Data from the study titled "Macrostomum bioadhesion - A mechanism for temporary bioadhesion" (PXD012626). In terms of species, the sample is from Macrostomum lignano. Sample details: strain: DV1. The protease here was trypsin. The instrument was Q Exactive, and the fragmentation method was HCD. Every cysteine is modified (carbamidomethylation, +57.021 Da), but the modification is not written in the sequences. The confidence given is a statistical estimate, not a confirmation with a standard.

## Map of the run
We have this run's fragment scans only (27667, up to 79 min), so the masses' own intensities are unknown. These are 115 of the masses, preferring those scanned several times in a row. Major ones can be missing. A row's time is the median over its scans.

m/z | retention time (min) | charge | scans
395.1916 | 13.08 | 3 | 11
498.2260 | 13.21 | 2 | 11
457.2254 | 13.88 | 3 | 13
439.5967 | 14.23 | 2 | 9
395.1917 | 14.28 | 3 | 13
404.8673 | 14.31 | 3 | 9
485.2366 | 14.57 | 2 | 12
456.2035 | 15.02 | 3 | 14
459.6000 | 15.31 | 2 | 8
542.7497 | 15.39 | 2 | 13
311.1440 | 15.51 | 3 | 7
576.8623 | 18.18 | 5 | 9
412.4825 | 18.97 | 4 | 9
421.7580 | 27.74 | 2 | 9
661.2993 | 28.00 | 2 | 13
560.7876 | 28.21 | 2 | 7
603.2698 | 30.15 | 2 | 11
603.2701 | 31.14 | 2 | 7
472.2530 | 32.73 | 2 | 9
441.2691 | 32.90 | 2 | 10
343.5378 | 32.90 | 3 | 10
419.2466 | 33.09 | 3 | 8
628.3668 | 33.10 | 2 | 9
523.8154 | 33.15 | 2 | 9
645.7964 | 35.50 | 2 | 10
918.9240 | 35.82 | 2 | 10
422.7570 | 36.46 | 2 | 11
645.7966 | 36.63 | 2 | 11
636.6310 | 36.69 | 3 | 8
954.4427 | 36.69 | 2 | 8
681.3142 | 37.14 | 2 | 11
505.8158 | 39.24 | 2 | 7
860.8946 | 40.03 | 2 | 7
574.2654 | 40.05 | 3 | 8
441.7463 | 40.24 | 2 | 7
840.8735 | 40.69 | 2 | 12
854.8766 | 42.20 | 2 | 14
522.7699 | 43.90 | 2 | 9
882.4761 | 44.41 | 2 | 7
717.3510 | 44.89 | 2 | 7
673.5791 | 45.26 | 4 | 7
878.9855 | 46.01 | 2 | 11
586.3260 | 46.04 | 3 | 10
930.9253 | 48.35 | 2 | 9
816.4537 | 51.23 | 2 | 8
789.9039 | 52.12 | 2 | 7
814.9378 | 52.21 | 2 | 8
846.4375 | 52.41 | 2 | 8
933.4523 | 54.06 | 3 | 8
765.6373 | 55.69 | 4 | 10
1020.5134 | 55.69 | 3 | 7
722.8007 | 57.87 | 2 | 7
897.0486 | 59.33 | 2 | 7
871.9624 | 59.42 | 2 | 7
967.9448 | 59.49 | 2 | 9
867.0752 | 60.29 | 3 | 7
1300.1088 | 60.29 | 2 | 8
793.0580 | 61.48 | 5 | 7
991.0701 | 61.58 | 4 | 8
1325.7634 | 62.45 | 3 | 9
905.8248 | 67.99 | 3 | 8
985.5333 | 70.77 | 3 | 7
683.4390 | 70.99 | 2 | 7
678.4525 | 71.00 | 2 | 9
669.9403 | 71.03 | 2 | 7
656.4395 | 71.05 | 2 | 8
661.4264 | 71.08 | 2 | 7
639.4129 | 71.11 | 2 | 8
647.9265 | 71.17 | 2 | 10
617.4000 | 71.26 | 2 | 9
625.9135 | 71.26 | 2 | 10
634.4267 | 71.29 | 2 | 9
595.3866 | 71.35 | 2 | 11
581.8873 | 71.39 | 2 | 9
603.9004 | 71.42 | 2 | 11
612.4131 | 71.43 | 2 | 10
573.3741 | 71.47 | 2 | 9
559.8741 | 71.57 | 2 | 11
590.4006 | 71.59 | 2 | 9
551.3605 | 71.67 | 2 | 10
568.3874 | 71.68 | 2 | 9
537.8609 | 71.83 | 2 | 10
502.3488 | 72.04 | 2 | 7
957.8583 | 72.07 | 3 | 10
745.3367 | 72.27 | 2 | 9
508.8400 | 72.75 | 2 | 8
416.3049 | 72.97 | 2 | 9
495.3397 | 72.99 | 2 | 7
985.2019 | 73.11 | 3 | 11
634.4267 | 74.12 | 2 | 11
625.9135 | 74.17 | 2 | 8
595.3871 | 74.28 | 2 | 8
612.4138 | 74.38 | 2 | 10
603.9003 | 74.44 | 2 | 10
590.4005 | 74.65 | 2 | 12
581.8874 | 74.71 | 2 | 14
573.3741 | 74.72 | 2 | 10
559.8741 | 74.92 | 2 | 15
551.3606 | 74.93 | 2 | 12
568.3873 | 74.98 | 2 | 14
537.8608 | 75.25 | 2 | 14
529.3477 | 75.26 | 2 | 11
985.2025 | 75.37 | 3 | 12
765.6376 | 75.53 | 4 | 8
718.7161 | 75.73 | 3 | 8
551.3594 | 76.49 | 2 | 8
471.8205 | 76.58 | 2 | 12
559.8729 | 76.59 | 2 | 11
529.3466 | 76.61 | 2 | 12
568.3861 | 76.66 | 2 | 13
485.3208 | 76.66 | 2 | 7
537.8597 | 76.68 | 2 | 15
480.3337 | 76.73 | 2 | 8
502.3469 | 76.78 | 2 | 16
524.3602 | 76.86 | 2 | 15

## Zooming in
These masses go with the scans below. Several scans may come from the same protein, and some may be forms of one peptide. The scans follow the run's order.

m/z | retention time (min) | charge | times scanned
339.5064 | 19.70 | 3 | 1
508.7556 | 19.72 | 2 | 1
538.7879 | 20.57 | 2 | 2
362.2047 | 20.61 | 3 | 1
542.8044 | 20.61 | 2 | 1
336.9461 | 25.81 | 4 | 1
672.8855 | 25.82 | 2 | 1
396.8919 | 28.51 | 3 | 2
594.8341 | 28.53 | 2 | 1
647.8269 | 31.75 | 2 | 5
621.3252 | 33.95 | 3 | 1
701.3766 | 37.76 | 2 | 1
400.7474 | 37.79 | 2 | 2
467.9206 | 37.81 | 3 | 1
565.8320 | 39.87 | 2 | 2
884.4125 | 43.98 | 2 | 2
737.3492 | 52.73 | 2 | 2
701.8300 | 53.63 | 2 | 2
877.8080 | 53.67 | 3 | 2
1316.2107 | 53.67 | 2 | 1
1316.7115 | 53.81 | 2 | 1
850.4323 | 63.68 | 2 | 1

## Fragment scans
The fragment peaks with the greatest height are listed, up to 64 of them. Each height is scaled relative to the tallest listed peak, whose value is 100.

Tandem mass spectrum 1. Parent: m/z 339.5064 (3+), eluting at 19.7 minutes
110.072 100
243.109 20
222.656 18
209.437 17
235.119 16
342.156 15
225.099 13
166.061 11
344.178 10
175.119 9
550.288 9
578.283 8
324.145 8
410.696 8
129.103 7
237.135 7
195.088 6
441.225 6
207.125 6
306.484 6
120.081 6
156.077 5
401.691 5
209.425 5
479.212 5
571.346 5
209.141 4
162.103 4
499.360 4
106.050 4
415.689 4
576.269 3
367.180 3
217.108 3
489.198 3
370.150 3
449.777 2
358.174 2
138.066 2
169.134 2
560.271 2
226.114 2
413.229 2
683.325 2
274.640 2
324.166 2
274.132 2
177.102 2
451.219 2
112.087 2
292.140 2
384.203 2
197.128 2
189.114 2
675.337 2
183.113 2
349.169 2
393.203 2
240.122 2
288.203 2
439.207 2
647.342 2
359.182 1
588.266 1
Possible identities: {"VPHGFHVHS": 0.99}
Explained peaks:
y1+: 106.050
y2+: 243.109
y4++: 240.122
y6+: 683.325
y7++: 410.696
y7+++: 274.132
y8+++: 306.484
b2+: 197.128
b6+: 675.337
y2-H2O+: 225.099
y3-H2O+: 324.166
y7-H2O++: 401.691
a2+: 169.134
a6+: 647.342
internal PHG: 292.140
internal HGF: 342.156
internal FHV: 384.203
internal PHGF: 439.207
internal GFHV: 441.225
internal HGFH: 479.212
internal PHGFH: 576.269
Imm-H: 110.072
Imm-F: 120.081

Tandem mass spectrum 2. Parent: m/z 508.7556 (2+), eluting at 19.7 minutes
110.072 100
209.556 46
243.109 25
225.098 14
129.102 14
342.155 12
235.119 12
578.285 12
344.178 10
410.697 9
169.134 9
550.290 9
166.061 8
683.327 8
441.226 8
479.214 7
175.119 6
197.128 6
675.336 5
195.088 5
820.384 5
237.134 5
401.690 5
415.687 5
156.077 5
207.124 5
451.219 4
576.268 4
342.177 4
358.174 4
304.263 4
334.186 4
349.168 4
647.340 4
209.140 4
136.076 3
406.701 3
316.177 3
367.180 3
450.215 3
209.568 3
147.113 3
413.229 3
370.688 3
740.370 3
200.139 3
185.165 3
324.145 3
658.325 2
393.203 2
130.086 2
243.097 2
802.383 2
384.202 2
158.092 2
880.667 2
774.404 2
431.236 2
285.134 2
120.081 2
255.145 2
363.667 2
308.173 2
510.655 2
Same neutral mass as scan 1, in a different charge state and at about the same time. Recurring here: that scan's b2+, b6+, y2+, y6+ and y7++.
Possible identities: {"VPHGFHVHS": 0.90}
Explained peaks:
y2+: 243.109
y3+: 342.177
y6+: 683.327
y7+: 820.384
y7++: 410.697
b2+: 197.128
b3+: 334.186
b6+: 675.336
b7+: 774.404
y2-H2O+: 225.098
y7-H2O++: 401.690
y8-H2O++: 450.215
b3-H2O+: 316.177
a2+: 169.134
a6+: 647.340
internal HG: 195.088
internal PH-CO: 207.124
internal HV-CO: 209.140
internal PH: 235.119
internal HV: 237.134
internal FH: 285.134
internal HGF: 342.155
internal FHV: 384.202
internal GFHV: 441.226
internal HGFH: 479.214
internal PHGFH: 576.268
Imm-H: 110.072
Imm-F: 120.081

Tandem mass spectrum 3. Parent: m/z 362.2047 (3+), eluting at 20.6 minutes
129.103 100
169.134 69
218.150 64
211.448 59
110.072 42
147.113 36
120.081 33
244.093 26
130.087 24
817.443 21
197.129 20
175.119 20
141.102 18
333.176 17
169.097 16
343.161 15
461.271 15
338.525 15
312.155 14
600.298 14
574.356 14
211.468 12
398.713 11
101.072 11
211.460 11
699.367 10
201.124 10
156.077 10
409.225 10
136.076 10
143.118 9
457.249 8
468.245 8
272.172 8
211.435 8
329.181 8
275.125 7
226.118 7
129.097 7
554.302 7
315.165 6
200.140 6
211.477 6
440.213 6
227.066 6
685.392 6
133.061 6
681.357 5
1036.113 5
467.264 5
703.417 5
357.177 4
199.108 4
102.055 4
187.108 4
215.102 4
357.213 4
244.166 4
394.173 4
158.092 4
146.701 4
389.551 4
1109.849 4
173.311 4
Possible identities: {"APVDQLKDAK": 0.99}
Explained peaks:
y1+: 147.113
y2+: 218.150
y3+: 333.176
y4+: 461.271
y5+: 574.356
y7+: 817.443
y7++: 409.225
y9+++: 338.525
b2+: 169.097
y1-H2O+: 129.103
y1-NH3+: 130.087
y2-H2O+: 200.140
y2-NH3+: 201.124
y3-H2O+: 315.165
y6-NH3+: 685.392
a2+: 141.102
internal PVD: 312.155
internal VDQ: 343.161
internal DQL: 357.177
internal LKD: 357.213
internal PVDQ: 440.213
Imm-Q: 101.072

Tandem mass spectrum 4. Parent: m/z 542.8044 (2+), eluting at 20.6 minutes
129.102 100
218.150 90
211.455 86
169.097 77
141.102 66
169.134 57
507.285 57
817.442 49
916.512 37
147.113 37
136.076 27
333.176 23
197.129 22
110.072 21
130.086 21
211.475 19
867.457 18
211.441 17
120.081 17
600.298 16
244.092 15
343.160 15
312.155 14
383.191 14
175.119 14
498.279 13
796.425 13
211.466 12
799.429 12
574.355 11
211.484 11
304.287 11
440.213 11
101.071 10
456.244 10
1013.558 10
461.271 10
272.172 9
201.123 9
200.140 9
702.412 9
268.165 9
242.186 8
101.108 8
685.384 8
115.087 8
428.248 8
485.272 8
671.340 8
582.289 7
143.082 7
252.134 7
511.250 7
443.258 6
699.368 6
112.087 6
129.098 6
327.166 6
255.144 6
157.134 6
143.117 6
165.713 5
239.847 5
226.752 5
The same neutral mass as scan 3, in a different charge state and at about the same time. The peaks in common include scan 3's b2+, y1+, y2+, y3+, y4+, y5+ and y7+.
Possible identities: {"APVDQLKDAK": 0.99}
Explained peaks:
y1+: 147.113
y2+: 218.150
y3+: 333.176
y4+: 461.271
y5+: 574.355
y6+: 702.412
y7+: 817.442
y8+: 916.512
y9+: 1013.558
y9++: 507.285
b2+: 169.097
b3+: 268.165
b4+: 383.191
b5+: 511.250
b8+: 867.457
y1-H2O+: 129.102
y1-NH3+: 130.086
y2-H2O+: 200.140
y2-NH3+: 201.123
y4-H2O+: 443.258
y6-NH3+: 685.384
y7-H2O+: 799.429
y9-H2O++: 498.279
a2+: 141.102
internal PV-CO: 169.134
internal PV: 197.129
internal LK: 242.186
internal DQ: 244.092
internal PVD: 312.155
internal VDQ: 343.160
internal LKDA: 428.248
internal PVDQ: 440.213
internal VDQL: 456.244
internal DQLK: 485.272
Imm-Q: 101.071
Imm-K: 101.108

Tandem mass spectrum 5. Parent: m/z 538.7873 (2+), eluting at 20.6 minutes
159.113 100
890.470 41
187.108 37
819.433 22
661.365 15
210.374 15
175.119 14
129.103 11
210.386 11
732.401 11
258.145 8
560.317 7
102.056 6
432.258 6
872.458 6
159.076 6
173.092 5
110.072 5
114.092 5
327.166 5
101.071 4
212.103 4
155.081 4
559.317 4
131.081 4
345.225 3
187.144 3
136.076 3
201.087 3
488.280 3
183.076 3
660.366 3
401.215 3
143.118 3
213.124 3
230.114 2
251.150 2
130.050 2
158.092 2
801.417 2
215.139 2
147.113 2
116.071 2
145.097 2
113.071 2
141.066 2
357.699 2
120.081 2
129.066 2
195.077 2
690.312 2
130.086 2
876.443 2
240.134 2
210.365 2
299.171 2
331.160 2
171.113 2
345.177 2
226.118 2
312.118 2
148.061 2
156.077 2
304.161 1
Possible identities: {"SVASATQSGIR": 0.99}
Explained peaks:
y1+: 175.119
y3+: 345.225
y4+: 432.258
y5+: 560.317
y6+: 661.365
y7+: 732.401
y8+: 819.433
y9+: 890.470
b2+: 187.108
b3+: 258.145
b4+: 345.177
y1-NH3+: 158.092
y7-H2O++: 357.699
y8-H2O+: 801.417
y8-H2O++: 401.215
y9-H2O+: 872.458
b3-H2O+: 240.134
b4-H2O+: 327.166
a2+: 159.113
internal AS-CO: 131.081
internal AS-H2O: 141.066
internal VA-CO: 143.118
internal AT-CO: 145.097
internal AT-H2O: 155.081
internal AS: 159.076
internal VA: 171.113
internal AT: 173.092
internal TQ-H2O: 212.103
internal TQ: 230.114
internal ASAT: 331.160
Imm-Q: 101.071

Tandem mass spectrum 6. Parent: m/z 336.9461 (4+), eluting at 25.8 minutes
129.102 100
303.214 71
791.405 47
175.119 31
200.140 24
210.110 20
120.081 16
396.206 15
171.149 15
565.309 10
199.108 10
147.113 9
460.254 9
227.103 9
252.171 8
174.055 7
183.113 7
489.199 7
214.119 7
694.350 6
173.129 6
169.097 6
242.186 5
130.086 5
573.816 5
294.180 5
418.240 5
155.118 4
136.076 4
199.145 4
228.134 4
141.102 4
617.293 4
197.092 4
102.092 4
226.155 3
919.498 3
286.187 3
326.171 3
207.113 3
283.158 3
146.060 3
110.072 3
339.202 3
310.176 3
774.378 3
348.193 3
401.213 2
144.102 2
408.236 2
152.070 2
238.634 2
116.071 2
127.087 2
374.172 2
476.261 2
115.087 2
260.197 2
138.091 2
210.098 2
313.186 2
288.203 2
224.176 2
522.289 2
Possible identities: {"VVNLKPEFDKR": 0.99}
Explained peaks:
y1+: 175.119
y2+: 303.214
y3+: 418.240
y4+: 565.309
y4++: 283.158
y5+: 694.350
y6+: 791.405
y6++: 396.206
y7+: 919.498
y7++: 460.254
y9++: 573.816
b2+: 199.145
b3+: 313.186
y2-NH3+: 286.187
y3-NH3+: 401.213
y6-NH3+: 774.378
a2+: 171.149
internal PE-CO: 199.108
internal NL-CO: 200.140
internal VN: 214.119
internal KP: 226.155
internal PE: 227.103
internal NL: 228.134
internal LK: 242.186
internal PEF: 374.172
internal PEFD: 489.199
internal PEFDK: 617.293
Imm-F: 120.081

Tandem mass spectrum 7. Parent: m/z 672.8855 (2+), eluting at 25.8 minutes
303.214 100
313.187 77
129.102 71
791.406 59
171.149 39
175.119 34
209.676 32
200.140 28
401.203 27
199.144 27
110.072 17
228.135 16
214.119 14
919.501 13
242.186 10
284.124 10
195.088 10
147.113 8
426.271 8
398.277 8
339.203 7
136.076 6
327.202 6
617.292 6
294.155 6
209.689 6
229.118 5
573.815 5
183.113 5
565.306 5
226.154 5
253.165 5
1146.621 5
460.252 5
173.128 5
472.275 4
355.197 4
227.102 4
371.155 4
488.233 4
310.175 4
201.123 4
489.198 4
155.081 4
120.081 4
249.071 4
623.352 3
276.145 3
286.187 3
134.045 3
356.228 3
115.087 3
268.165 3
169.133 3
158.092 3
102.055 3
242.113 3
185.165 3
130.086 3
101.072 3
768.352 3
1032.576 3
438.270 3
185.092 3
The same neutral mass as scan 6, at another charge and at about the same time. Shared peaks include that scan's b3+, y1+, y2+, y4+, y6+, y7+, y7++ and y9++.
Possible identities: {"VVNLKPEFDKR": 0.99}
Explained peaks:
y1+: 175.119
y2+: 303.214
y4+: 565.306
y6+: 791.406
y7+: 919.501
y7++: 460.252
y8+: 1032.576
y9+: 1146.621
y9++: 573.815
y10++: 623.352
b2+: 199.144
b3+: 313.187
b4+: 426.271
y1-NH3+: 158.092
y2-NH3+: 286.187
a2+: 171.149
a4+: 398.277
internal NL-CO: 200.140
internal VN: 214.119
internal KP: 226.154
internal PE: 227.102
internal NL: 228.135
internal LK: 242.186
internal VNL: 327.202
internal KPE: 355.197
internal NLK: 356.228
internal PEFD: 489.198
internal PEFDK: 617.292
Imm-E: 102.055
Imm-F: 120.081

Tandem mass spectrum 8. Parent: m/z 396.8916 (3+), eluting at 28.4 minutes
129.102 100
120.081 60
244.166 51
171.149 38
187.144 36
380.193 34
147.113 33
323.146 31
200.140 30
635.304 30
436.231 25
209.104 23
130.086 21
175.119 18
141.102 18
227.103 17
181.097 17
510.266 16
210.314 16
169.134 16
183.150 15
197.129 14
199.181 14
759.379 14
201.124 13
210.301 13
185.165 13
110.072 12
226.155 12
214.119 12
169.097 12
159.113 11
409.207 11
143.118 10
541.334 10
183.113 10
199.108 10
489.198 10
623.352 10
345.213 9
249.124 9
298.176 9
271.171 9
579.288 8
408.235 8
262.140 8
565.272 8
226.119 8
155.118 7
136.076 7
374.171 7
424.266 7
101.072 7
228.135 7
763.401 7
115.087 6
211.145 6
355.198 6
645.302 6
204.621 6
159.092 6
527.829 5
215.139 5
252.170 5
Against scan 6, this peptide measures about 156.10 Da lighter. Shifted by that mass: scan 6's y2+ to 147.113 (y1+ here), y3+ to 262.140 (y2+ here), y4+ to 409.207 (y3+ here), y6+ to 635.304 (y5+ here), y7+ to 763.401 (y6+ here).
Possible identities: {"VVNLKPEFDK": 0.99}
Explained peaks:
y1+: 147.113
y2+: 262.140
y3+: 409.207
y5+: 635.304
y6+: 763.401
y1-H2O+: 129.102
y1-NH3+: 130.086
a2+: 171.149
internal KPE: 355.198
internal PEF: 374.171
internal PEFD: 489.198
Imm-F: 120.081

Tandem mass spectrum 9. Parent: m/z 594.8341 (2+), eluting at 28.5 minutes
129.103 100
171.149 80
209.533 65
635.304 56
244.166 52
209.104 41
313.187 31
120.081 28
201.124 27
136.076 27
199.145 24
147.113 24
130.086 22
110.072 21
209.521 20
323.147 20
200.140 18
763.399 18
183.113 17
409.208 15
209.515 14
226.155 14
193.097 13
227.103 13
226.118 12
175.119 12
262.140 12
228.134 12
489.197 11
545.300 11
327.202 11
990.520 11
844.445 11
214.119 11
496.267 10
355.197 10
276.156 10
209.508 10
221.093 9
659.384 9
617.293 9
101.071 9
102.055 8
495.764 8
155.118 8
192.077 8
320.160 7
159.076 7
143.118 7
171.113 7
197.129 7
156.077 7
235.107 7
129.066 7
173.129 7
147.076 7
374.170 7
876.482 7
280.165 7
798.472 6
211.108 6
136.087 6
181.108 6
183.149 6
The same neutral mass as scan 8, at another charge and at about the same time. Shared peaks include that scan's y1+, y2+, y3+, y5+ and y6+.
Possible identities: {"VVNLKPEFDK": 0.99}
Explained peaks:
y1+: 147.113
y2+: 262.140
y3+: 409.208
y5+: 635.304
y6+: 763.399
y7+: 876.482
y8+: 990.520
y8++: 495.764
y9++: 545.300
b2+: 199.145
b3+: 313.187
y1-H2O+: 129.103
y1-NH3+: 130.086
y5-H2O+: 617.293
a2+: 171.149
internal VNL: 327.202
internal KPE: 355.197
internal PEF: 374.170
internal PEFD: 489.197
Imm-E: 102.055
Imm-F: 120.081
y8++ isotope: 496.267

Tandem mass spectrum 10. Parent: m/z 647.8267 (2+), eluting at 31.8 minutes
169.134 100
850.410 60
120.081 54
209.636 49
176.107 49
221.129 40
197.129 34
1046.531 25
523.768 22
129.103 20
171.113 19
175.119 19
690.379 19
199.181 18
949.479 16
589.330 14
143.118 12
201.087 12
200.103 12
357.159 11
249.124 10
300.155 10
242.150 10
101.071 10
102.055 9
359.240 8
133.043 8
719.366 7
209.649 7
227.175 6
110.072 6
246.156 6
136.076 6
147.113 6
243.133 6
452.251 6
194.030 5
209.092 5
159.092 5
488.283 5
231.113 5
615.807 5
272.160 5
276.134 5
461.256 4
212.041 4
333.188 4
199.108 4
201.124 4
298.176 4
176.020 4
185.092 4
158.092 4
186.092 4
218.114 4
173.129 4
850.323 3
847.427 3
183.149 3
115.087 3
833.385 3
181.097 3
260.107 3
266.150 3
Possible identities: {"FTPVCTTELAR": 0.99}
Explained peaks:
y1+: 175.119
y2+: 246.156
y3+: 359.240
y4+: 488.283
y5+: 589.330
y6+: 690.379
y7+: 850.410
y8+: 949.479
y9+: 1046.531
y9++: 523.768
b2+: 249.124
y1-NH3+: 158.092
y7-NH3+: 833.385
b2-H2O+: 231.113
a2+: 221.129
internal TPV: 298.176
internal PVC: 357.159
Imm-E: 102.055
Imm-F: 120.081
Imm-C(cam): 133.043

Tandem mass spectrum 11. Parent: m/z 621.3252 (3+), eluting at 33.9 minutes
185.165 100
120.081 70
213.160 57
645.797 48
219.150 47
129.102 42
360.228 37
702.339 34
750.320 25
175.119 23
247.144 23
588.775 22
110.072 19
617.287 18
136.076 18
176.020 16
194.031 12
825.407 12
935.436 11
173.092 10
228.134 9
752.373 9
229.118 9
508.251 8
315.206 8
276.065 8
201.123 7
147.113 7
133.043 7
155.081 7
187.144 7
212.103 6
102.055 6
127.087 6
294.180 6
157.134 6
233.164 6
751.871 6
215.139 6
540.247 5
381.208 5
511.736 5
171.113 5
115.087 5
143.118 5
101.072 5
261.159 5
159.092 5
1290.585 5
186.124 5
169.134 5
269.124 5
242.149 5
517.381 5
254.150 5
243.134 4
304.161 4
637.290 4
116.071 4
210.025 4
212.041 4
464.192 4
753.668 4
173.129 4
Possible identities: {"VIFVLGGPGSGKGTQCER": 0.99}
Explained peaks:
y1+: 175.119
y2+: 304.161
y3+: 464.192
y6+: 750.320
y8+: 935.436
y9++: 511.736
y10++: 540.247
y11++: 588.775
y12++: 617.287
y13+: 1290.585
y13++: 645.797
y14++: 702.339
y15++: 751.871
y16++: 825.407
b2+: 213.160
b3+: 360.228
a2+: 185.165
internal GP-CO: 127.087
internal LG-CO: 143.118
internal GP: 155.081
internal LG: 171.113
internal GK: 186.124
internal GGP: 212.103
internal FV-CO: 219.150
internal LGG: 228.134
internal IF-CO: 233.164
internal FV: 247.144
internal IF: 261.159
internal GGPG: 269.124
Imm-Q: 101.072
Imm-E: 102.055
Imm-F: 120.081
Imm-C(cam): 133.043
y15++ isotope: 752.373

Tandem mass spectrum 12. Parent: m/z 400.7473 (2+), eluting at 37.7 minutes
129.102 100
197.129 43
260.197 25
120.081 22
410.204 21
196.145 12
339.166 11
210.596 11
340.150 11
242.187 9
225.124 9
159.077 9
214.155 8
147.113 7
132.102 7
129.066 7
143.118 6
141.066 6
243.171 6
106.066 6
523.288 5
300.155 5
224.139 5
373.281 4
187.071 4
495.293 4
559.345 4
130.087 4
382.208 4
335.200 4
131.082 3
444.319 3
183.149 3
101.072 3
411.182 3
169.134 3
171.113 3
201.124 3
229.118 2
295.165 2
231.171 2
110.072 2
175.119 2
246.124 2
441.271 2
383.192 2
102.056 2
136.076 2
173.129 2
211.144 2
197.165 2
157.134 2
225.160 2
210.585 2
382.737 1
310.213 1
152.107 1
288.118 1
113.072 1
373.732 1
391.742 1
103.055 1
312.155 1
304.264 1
Possible identities: {"QLDALKL": 0.99}
Explained peaks:
y1+: 132.102
y2+: 260.197
y3+: 373.281
y4+: 444.319
y5+: 559.345
b6++: 335.200
y2-H2O+: 242.187
y2-NH3+: 243.171
b2-H2O+: 224.139
b2-NH3+: 225.124
b3-H2O+: 339.166
b3-NH3+: 340.150
b4-H2O+: 410.204
b5-H2O+: 523.288
a1+: 101.072
a2+: 214.155
precursor-H2O++: 391.742
internal LDA: 300.155

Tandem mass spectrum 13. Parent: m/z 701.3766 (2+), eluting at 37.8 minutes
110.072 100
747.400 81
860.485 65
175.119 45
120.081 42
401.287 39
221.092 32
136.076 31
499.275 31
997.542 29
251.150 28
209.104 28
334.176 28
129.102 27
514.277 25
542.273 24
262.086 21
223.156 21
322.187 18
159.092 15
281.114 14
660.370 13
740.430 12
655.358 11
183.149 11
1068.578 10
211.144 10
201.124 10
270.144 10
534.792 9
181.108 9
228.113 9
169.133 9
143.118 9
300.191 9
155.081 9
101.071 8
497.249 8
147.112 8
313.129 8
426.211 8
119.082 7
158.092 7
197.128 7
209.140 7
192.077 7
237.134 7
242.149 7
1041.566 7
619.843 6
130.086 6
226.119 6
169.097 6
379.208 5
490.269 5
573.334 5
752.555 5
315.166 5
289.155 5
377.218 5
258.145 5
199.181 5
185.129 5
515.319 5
Possible identities: {"YGLAHLSSGDLLR": 0.99}
Explained peaks:
y1+: 175.119
y3+: 401.287
y5+: 573.334
y6+: 660.370
y7+: 747.400
y8+: 860.485
y9+: 997.542
y9++: 499.275
y10+: 1068.578
y10++: 534.792
y12++: 619.843
b2+: 221.092
b3+: 334.176
b5+: 542.273
b6+: 655.358
y1-NH3+: 158.092
y9-H2O++: 490.269
a5+: 514.277
internal AH-CO: 181.108
internal LA: 185.129
internal LS: 201.124
internal AH: 209.104
internal HL-CO: 223.156
internal GLA: 242.149
internal HL: 251.150
internal LAH: 322.187
internal GLAH: 379.208
Imm-H: 110.072
Imm-Y: 136.076

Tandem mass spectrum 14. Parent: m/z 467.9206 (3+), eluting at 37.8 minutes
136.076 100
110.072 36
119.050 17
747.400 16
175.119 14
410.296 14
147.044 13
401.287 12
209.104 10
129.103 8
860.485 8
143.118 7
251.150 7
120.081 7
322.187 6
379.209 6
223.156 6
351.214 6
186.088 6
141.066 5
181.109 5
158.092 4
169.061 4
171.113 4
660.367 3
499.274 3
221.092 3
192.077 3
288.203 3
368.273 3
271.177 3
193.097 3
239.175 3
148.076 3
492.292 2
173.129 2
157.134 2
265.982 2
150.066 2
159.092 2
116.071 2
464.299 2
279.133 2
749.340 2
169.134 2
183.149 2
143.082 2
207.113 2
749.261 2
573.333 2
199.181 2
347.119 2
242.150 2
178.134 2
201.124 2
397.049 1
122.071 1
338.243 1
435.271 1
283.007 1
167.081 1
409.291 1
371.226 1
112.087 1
Same neutral mass as scan 13, in a different charge state and at about the same time. Shared peaks include scan 13's b2+, y1+, y3+, y5+, y6+, y7+, y8+ and y9++.
Possible identities: {"YGLAHLSSGDLLR": 0.99}
Explained peaks:
y1+: 175.119
y2+: 288.203
y3+: 401.287
y5+: 573.333
y6+: 660.367
y7+: 747.400
y8+: 860.485
y9++: 499.274
b2+: 221.092
y1-NH3+: 158.092
y2-NH3+: 271.177
a2+: 193.097
internal GL-CO: 143.118
internal GL: 171.113
internal LS-CO: 173.129
internal AH-CO: 181.109
internal LS: 201.124
internal AH: 209.104
internal HL-CO: 223.156
internal GLA: 242.150
internal HL: 251.150
internal LAH: 322.187
internal SSGD: 347.119
internal GLAH: 379.209
internal LAHL: 435.271
Imm-H: 110.072
Imm-R-NH3: 112.087
Imm-Y: 136.076

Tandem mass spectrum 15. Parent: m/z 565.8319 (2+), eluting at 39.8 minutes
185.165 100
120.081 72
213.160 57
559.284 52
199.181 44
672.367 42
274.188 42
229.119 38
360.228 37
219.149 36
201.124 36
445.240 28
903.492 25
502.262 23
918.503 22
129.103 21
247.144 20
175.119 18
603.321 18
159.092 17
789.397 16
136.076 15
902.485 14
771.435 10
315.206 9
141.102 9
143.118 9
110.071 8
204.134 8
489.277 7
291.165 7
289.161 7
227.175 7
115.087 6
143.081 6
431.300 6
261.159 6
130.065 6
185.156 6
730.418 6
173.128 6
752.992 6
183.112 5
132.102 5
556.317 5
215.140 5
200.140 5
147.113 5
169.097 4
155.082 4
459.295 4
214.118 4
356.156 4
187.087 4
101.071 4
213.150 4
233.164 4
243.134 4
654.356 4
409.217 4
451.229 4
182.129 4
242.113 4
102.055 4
Relative to scan 11, this peptide measures about 731.30 Da lighter. Shared peaks include scan 11's b2+ and b3+. Shifted by that mass: scan 11's y8+ to 204.134 (y2+ here), y13+ to 559.284 (y7+ here).
Possible identities: {"VIFVLGGPGSGK": 0.99}
Explained peaks:
y1+: 147.113
y2+: 204.134
y3+: 291.165
y5+: 445.240
y6+: 502.262
y7+: 559.284
y8+: 672.367
y9+: 771.435
y10+: 918.503
b2+: 213.160
b3+: 360.228
b4+: 459.295
y1-H2O+: 129.103
y8-H2O+: 654.356
a2+: 185.165
a4+: 431.300
internal GP: 155.082
internal FV-CO: 219.149
internal IF-CO: 233.164
internal PGS: 242.113
internal FV: 247.144
internal IF: 261.159
Imm-F: 120.081
Looks chimeric with: VELWNSIGGR/2 at m/z 565.80, with y1+ 175.119, b2+ 229.119, y3+ 289.161, y5+ 489.277, y6+ 603.321, y7+ 789.397, y8+ 902.485

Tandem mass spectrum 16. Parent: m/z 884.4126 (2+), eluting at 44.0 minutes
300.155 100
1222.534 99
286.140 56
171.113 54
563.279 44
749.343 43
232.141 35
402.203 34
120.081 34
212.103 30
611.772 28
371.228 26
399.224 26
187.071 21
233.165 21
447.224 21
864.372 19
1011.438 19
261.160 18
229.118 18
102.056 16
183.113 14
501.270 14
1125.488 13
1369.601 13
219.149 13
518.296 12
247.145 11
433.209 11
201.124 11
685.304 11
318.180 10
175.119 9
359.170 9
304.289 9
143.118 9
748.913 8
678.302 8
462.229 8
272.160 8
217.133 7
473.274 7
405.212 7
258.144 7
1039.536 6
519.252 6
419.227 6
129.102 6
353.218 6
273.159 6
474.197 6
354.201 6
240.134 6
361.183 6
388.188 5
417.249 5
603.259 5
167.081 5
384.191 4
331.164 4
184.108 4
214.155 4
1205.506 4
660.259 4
Possible identities: {"LGEVFPNFDADTTEGR": 0.99}
Explained peaks:
y1+: 175.119
y2+: 232.141
y3+: 361.183
y4+: 462.229
y5+: 563.279
y6+: 678.302
y7+: 749.343
y8+: 864.372
y9+: 1011.438
y10+: 1125.488
y11+: 1222.534
y11++: 611.772
y12+: 1369.601
y12++: 685.304
b2+: 171.113
b3+: 300.155
b4+: 399.224
y11-NH3+: 1205.506
y11-NH3++: 603.259
a2+: 143.118
a3+: 272.160
a4+: 371.228
internal PN-CO: 184.108
internal GE: 187.071
internal EV-CO: 201.124
internal PN: 212.103
internal VF-CO: 219.149
internal EV: 229.118
internal VF: 247.145
internal GEV: 286.140
internal FPN: 359.170
internal GEVF: 433.209
internal PNFD: 474.197
internal PNFDAD: 660.259
Imm-E: 102.056
Imm-F: 120.081

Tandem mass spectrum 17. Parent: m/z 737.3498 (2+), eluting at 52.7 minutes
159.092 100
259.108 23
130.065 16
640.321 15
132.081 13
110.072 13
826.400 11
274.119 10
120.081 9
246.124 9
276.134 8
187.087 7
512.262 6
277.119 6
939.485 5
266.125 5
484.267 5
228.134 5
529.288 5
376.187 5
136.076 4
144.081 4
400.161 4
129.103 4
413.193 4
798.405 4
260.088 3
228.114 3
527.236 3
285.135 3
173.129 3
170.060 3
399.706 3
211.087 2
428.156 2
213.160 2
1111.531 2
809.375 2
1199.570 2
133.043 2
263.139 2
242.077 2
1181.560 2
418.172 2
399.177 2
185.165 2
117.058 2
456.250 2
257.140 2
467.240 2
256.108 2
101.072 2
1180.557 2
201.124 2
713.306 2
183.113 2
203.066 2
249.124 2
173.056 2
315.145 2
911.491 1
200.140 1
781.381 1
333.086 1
Possible identities: {"INFHQWIGDSWA": 0.99}
Explained peaks:
y2+: 276.134
b2+: 228.134
b4+: 512.262
b5+: 640.321
b6+: 826.400
b7+: 939.485
b9+: 1111.531
b6-NH3+: 809.375
b10-H2O+: 1180.557
a2+: 200.140
a4+: 484.267
a6+: 798.405
a7+: 911.491
internal GD: 173.056
internal DS: 203.066
internal GDS-H2O: 242.077
internal SW-CO: 246.124
internal SW-H2O: 256.108
internal FH-CO: 257.140
internal GDS: 260.088
internal HQ: 266.125
internal SW: 274.119
internal FH: 285.135
internal QW: 315.145
internal NFH: 399.177
internal FHQ: 413.193
internal NFHQ: 527.236
Imm-Q: 101.072
Imm-H: 110.072
Imm-F: 120.081
Imm-W: 159.092
b10-H2O+ isotope: 1181.560

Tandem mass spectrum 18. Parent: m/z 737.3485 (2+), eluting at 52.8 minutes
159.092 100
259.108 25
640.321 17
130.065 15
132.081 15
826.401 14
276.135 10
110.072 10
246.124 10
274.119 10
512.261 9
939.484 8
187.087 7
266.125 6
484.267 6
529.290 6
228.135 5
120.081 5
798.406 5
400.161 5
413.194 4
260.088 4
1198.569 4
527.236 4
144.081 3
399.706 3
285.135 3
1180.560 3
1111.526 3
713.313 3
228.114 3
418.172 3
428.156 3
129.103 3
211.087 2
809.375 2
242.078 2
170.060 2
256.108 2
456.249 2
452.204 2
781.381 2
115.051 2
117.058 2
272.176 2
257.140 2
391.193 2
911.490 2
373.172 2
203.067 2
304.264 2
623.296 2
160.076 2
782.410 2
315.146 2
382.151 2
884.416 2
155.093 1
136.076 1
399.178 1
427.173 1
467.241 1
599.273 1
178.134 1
Same precursor as scan 17 and at about the same time. Recurring here: scan 17's b2+, b4+, b5+, b6+, b7+, b9+ and y2+.
Possible identities: {"INFHQWIGDSWA": 0.99}
Explained peaks:
y2+: 276.135
b2+: 228.135
b4+: 512.261
b5+: 640.321
b6+: 826.401
b7+: 939.484
b9+: 1111.526
b10+: 1198.569
b5-NH3+: 623.296
b6-NH3+: 809.375
b10-H2O+: 1180.560
a4+: 484.267
a6+: 798.406
a7+: 911.490
internal DS: 203.067
internal GDS-H2O: 242.078
internal SW-CO: 246.124
internal SW-H2O: 256.108
internal FH-CO: 257.140
internal GDS: 260.088
internal HQ: 266.125
internal SW: 274.119
internal FH: 285.135
internal QW: 315.146
internal IGDS: 373.172
internal NFH: 399.178
internal FHQ: 413.194
internal HQW: 452.204
internal NFHQ: 527.236
internal FHQW: 599.273
Imm-H: 110.072
Imm-F: 120.081
Imm-W: 159.092

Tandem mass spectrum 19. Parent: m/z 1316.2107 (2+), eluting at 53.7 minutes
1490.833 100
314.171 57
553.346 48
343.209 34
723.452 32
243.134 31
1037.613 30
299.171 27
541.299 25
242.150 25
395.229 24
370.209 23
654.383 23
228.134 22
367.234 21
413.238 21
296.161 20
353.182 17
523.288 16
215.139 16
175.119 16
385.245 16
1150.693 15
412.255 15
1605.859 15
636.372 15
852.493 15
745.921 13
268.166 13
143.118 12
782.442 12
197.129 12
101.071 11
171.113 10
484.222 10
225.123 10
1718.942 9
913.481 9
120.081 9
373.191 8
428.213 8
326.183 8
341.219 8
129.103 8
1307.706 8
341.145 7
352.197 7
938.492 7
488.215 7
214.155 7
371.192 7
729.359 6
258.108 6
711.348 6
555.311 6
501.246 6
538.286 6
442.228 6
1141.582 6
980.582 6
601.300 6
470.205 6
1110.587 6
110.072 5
Possible identities: {"ELAVQLQMLDPNEIGKEGLPLPAR": 0.99}
Explained peaks:
y1+: 175.119
y3+: 343.209
y5+: 553.346
y7+: 723.452
y8+: 852.493
y9+: 980.582
y10+: 1037.613
y11+: 1150.693
y14+: 1490.833
y14++: 745.921
y15+: 1605.859
y16+: 1718.942
b2+: 243.134
b3+: 314.171
b4+: 413.238
b5+: 541.299
b6+: 654.383
b7+: 782.442
b8+: 913.481
y3-NH3+: 326.183
b2-H2O+: 225.123
b3-H2O+: 296.161
b4-H2O+: 395.229
b5-H2O+: 523.288
b6-H2O+: 636.372
a2+: 215.139
a4+: 385.245
precursor-NH3++: 1307.706
internal AV-CO: 143.118
internal AV: 171.113
internal QL-CO: 214.155
internal VQ: 228.134
internal QL: 242.150
internal GLP: 268.166
internal AVQ: 299.171
internal PNE: 341.145
internal VQL: 341.219
internal QLQ: 370.209
internal LQM: 373.191
internal LAVQ: 412.255
internal QMLD: 488.215
internal QLQM: 501.246
Imm-Q: 101.071

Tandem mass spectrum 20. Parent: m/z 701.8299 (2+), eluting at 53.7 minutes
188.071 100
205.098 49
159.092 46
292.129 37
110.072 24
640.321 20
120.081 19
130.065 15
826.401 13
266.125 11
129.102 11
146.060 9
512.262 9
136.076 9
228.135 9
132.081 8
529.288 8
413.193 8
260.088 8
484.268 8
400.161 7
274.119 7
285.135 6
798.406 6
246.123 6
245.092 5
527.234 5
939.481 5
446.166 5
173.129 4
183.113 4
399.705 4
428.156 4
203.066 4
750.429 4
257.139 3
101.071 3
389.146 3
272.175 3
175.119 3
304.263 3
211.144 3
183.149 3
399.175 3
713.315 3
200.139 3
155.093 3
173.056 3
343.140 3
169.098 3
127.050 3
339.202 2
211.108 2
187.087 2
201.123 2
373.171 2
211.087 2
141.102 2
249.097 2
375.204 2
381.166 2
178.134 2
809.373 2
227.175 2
Compared with scan 18, this peptide measures about 71.04 Da lighter. Shared peaks include scan 18's b2+, b4+, b5+, b6+ and b7+. Shifted by that mass: that scan's y2+ to 205.098 (y1+ here).
Possible identities: {"INFHQWIGDSW": 0.99}
Explained peaks:
y1+: 205.098
y2+: 292.129
b2+: 228.135
b3+: 375.204
b4+: 512.262
b5+: 640.321
b6+: 826.401
b7+: 939.481
y1-H2O+: 187.087
y2-H2O+: 274.119
y3-H2O+: 389.146
y4-H2O+: 446.166
b2-NH3+: 211.108
b6-NH3+: 809.373
a2+: 200.139
a4+: 484.268
a6+: 798.406
internal GD: 173.056
internal DS: 203.066
internal FH-CO: 257.139
internal GDS: 260.088
internal HQ: 266.125
internal FH: 285.135
internal IGDS: 373.171
internal NFH: 399.175
internal FHQ: 413.193
internal NFHQ: 527.234
Imm-Q: 101.071
Imm-H: 110.072
Imm-F: 120.081
Imm-W: 159.092

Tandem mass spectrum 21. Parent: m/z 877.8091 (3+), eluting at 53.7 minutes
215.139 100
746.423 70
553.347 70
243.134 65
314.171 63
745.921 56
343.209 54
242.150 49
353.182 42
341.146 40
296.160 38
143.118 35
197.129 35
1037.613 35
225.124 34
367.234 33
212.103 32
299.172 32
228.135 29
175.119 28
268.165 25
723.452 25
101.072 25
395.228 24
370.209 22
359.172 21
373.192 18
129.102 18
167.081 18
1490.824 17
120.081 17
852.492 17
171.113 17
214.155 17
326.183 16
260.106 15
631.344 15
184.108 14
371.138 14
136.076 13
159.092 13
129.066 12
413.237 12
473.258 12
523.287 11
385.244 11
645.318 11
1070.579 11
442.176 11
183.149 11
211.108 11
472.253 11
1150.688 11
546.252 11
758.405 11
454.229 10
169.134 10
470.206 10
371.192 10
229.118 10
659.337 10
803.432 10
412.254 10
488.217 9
The same neutral mass as scan 19, at another charge and at about the same time. Recurring here: that scan's y3+, y5+, y7+, y8+, y10+, y11+, y14+ and y14++.
Possible identities: {"ELAVQLQMLDPNEIGKEGLPLPAR": 0.99}
Explained peaks:
y1+: 175.119
y3+: 343.209
y5+: 553.347
y7+: 723.452
y8+: 852.492
y10+: 1037.613
y11+: 1150.688
y14+: 1490.824
y14++: 745.921
y15++: 803.432
b2+: 243.134
b3+: 314.171
b4+: 413.237
y3-NH3+: 326.183
b2-H2O+: 225.124
b3-H2O+: 296.160
b4-H2O+: 395.228
b5-H2O+: 523.287
a2+: 215.139
a4+: 385.244
internal AV-CO: 143.118
internal AV: 171.113
internal PN-CO: 184.108
internal PN: 212.103
internal QL-CO: 214.155
internal VQ: 228.135
internal LD: 229.118
internal QL: 242.150
internal QM: 260.106
internal GLP: 268.165
internal AVQ: 299.172
internal PNE: 341.146
internal QLQ: 370.209
internal LQM: 373.192
internal LAVQ: 412.254
internal PNEI: 454.229
internal QMLD: 488.217
Imm-Q: 101.072
y14++ isotope: 746.423

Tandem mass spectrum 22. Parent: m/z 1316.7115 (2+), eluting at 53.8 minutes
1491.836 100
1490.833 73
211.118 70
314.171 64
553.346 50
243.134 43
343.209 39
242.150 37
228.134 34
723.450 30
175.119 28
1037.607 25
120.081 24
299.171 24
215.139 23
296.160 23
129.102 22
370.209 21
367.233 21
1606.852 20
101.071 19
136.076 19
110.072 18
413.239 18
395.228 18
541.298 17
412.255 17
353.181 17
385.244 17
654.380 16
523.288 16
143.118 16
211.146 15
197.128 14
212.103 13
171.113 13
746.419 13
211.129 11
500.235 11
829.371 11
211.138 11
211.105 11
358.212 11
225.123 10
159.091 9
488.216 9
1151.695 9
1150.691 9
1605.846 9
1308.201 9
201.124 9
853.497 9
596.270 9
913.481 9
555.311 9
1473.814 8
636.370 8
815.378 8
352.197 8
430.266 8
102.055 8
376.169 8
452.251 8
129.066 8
Possible identities: {"ELAVQLQMLDPNEIGKEGLPLPAR picked at isotope +1": 0.95}
Explained peaks:
y1+: 175.119
y3+: 343.209
y5+: 553.346
y7+: 723.450
y10+: 1037.607
y11+: 1150.691
y14+: 1490.833
y15+: 1605.846
b2+: 243.134
b3+: 314.171
b4+: 413.239
b5+: 541.298
b6+: 654.380
b8+: 913.481
y14-NH3+: 1473.814
b2-H2O+: 225.123
b3-H2O+: 296.160
b4-H2O+: 395.228
b5-H2O+: 523.288
b6-H2O+: 636.370
a1+: 102.055
a2+: 215.139
a4+: 385.244
internal AV-CO: 143.118
internal AV: 171.113
internal LP: 211.146
internal PN: 212.103
internal VQ: 228.134
internal QL: 242.150
internal AVQ: 299.171
internal QLQ: 370.209
internal LAVQ: 412.255
internal QMLD: 488.216
Imm-Q: 101.071
y11+ isotope: 1151.695
y14+ isotope: 1491.836
y15+ isotope: 1606.852

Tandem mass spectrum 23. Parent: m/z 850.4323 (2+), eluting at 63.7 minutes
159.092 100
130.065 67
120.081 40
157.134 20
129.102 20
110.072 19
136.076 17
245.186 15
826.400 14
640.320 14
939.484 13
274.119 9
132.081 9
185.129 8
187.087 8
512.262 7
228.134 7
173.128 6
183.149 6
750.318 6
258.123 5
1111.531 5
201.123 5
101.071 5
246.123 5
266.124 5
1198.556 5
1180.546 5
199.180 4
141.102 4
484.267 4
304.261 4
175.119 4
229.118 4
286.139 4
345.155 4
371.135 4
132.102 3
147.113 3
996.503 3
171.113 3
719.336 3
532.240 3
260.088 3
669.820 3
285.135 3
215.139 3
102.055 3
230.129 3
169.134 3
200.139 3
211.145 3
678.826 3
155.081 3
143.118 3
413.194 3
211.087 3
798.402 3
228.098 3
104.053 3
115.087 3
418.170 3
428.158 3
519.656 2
Against scan 17, the neutral mass is about 226.17 Da heavier. The peaks in common include scan 17's b2+, b4+, b5+, b6+, b7+ and b9+.
Possible identities: {"INFHQWIGDSWAIL": 0.99}
Explained peaks:
y1+: 132.102
y2+: 245.186
b2+: 228.134
b4+: 512.262
b5+: 640.320
b6+: 826.400
b7+: 939.484
b8+: 996.503
b9+: 1111.531
b10+: 1198.556
b10-H2O+: 1180.546
b12-H2O++: 719.336
a2+: 200.139
a4+: 484.267
a6+: 798.402
internal IG-CO: 143.118
internal AI-CO: 157.134
internal IG: 171.113
internal AI: 185.129
internal WA-CO: 230.129
internal SW-CO: 246.123
internal WA: 258.123
internal GDS: 260.088
internal HQ: 266.124
internal SW: 274.119
internal FH: 285.135
internal IGD: 286.139
internal SWA: 345.155
internal FHQ: 413.194
Imm-Q: 101.071
Imm-H: 110.072
Imm-F: 120.081
Imm-W: 159.092

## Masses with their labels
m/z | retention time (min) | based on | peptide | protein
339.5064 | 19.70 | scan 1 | VPHGFHVHS | Uncharacterized protein (A0A267E287)
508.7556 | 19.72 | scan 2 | VPHGFHVHS | Uncharacterized protein (A0A267E287)
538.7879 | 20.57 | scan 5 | SVASATQSGIR | Uncharacterized protein (A0A267E287)
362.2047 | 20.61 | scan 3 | APVDQLKDAK | adenylate kinase (A0A267DJU2)
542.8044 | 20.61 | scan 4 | APVDQLKDAK | adenylate kinase (A0A267DJU2)
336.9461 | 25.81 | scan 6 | VVNLKPEFDKR | Uncharacterized protein (A0A267ELJ2)
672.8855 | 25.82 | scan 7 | VVNLKPEFDKR | Uncharacterized protein (A0A267ELJ2)
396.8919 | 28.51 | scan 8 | VVNLKPEFDK | Uncharacterized protein (A0A267ELJ2)
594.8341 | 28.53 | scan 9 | VVNLKPEFDK | Uncharacterized protein (A0A267ELJ2)
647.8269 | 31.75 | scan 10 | FTPVCTTELAR | Uncharacterized protein (A0A267ELJ2)
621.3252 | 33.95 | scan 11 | VIFVLGGPGSGKGTQCER | adenylate kinase (A0A267DJU2)
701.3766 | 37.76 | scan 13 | YGLAHLSSGDLLR | adenylate kinase (A0A267DJU2)
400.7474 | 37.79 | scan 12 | QLDALKL | adenylate kinase (A0A267DJU2)
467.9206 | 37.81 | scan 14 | YGLAHLSSGDLLR | adenylate kinase (A0A267DJU2)
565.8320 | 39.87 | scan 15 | VIFVLGGPGSGK | adenylate kinase (A0A267DJU2)
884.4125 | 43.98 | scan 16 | LGEVFPNFDADTTEGR | Uncharacterized protein (A0A267ELJ2)
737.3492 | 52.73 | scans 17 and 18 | INFHQWIGDSWA | Uncharacterized protein (A0A267ELJ2)
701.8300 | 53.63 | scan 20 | INFHQWIGDSW | Uncharacterized protein (A0A267ELJ2)
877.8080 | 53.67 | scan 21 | ELAVQLQMLDPNEIGKEGLPLPAR | Uncharacterized protein (A0A267ELJ2)
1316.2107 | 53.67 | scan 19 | ELAVQLQMLDPNEIGKEGLPLPAR | Uncharacterized protein (A0A267ELJ2)
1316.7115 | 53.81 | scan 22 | ELAVQLQMLDPNEIGKEGLPLPAR picked at isotope +1 | Uncharacterized protein (A0A267ELJ2)
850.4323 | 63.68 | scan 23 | INFHQWIGDSWAIL | Uncharacterized protein (A0A267ELJ2)

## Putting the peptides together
- Scans 1, 2 and 5: 2 peptides of Uncharacterized protein (BOX15_Mlig008221g3, A0A267E287). These scans cover residues 7-17 and 100-108 of its 109 residues.
- Scans 3, 4, 11, 12, 13, 14 and 15: 5 peptides of adenylate kinase (BOX15_Mlig009333g1, A0A267DJU2). These scans cover residues 2-29, 34-46 and 192-198 of its 198 residues.
- Scans 6, 7, 8, 9, 10, 16, 17, 18, 19, 20, 21, 22 and 23: 8 peptides of Uncharacterized protein (BOX15_Mlig004483g1, A0A267ELJ2). These scans cover residues 4-33, 40-61 and 107-130 of its 218 residues.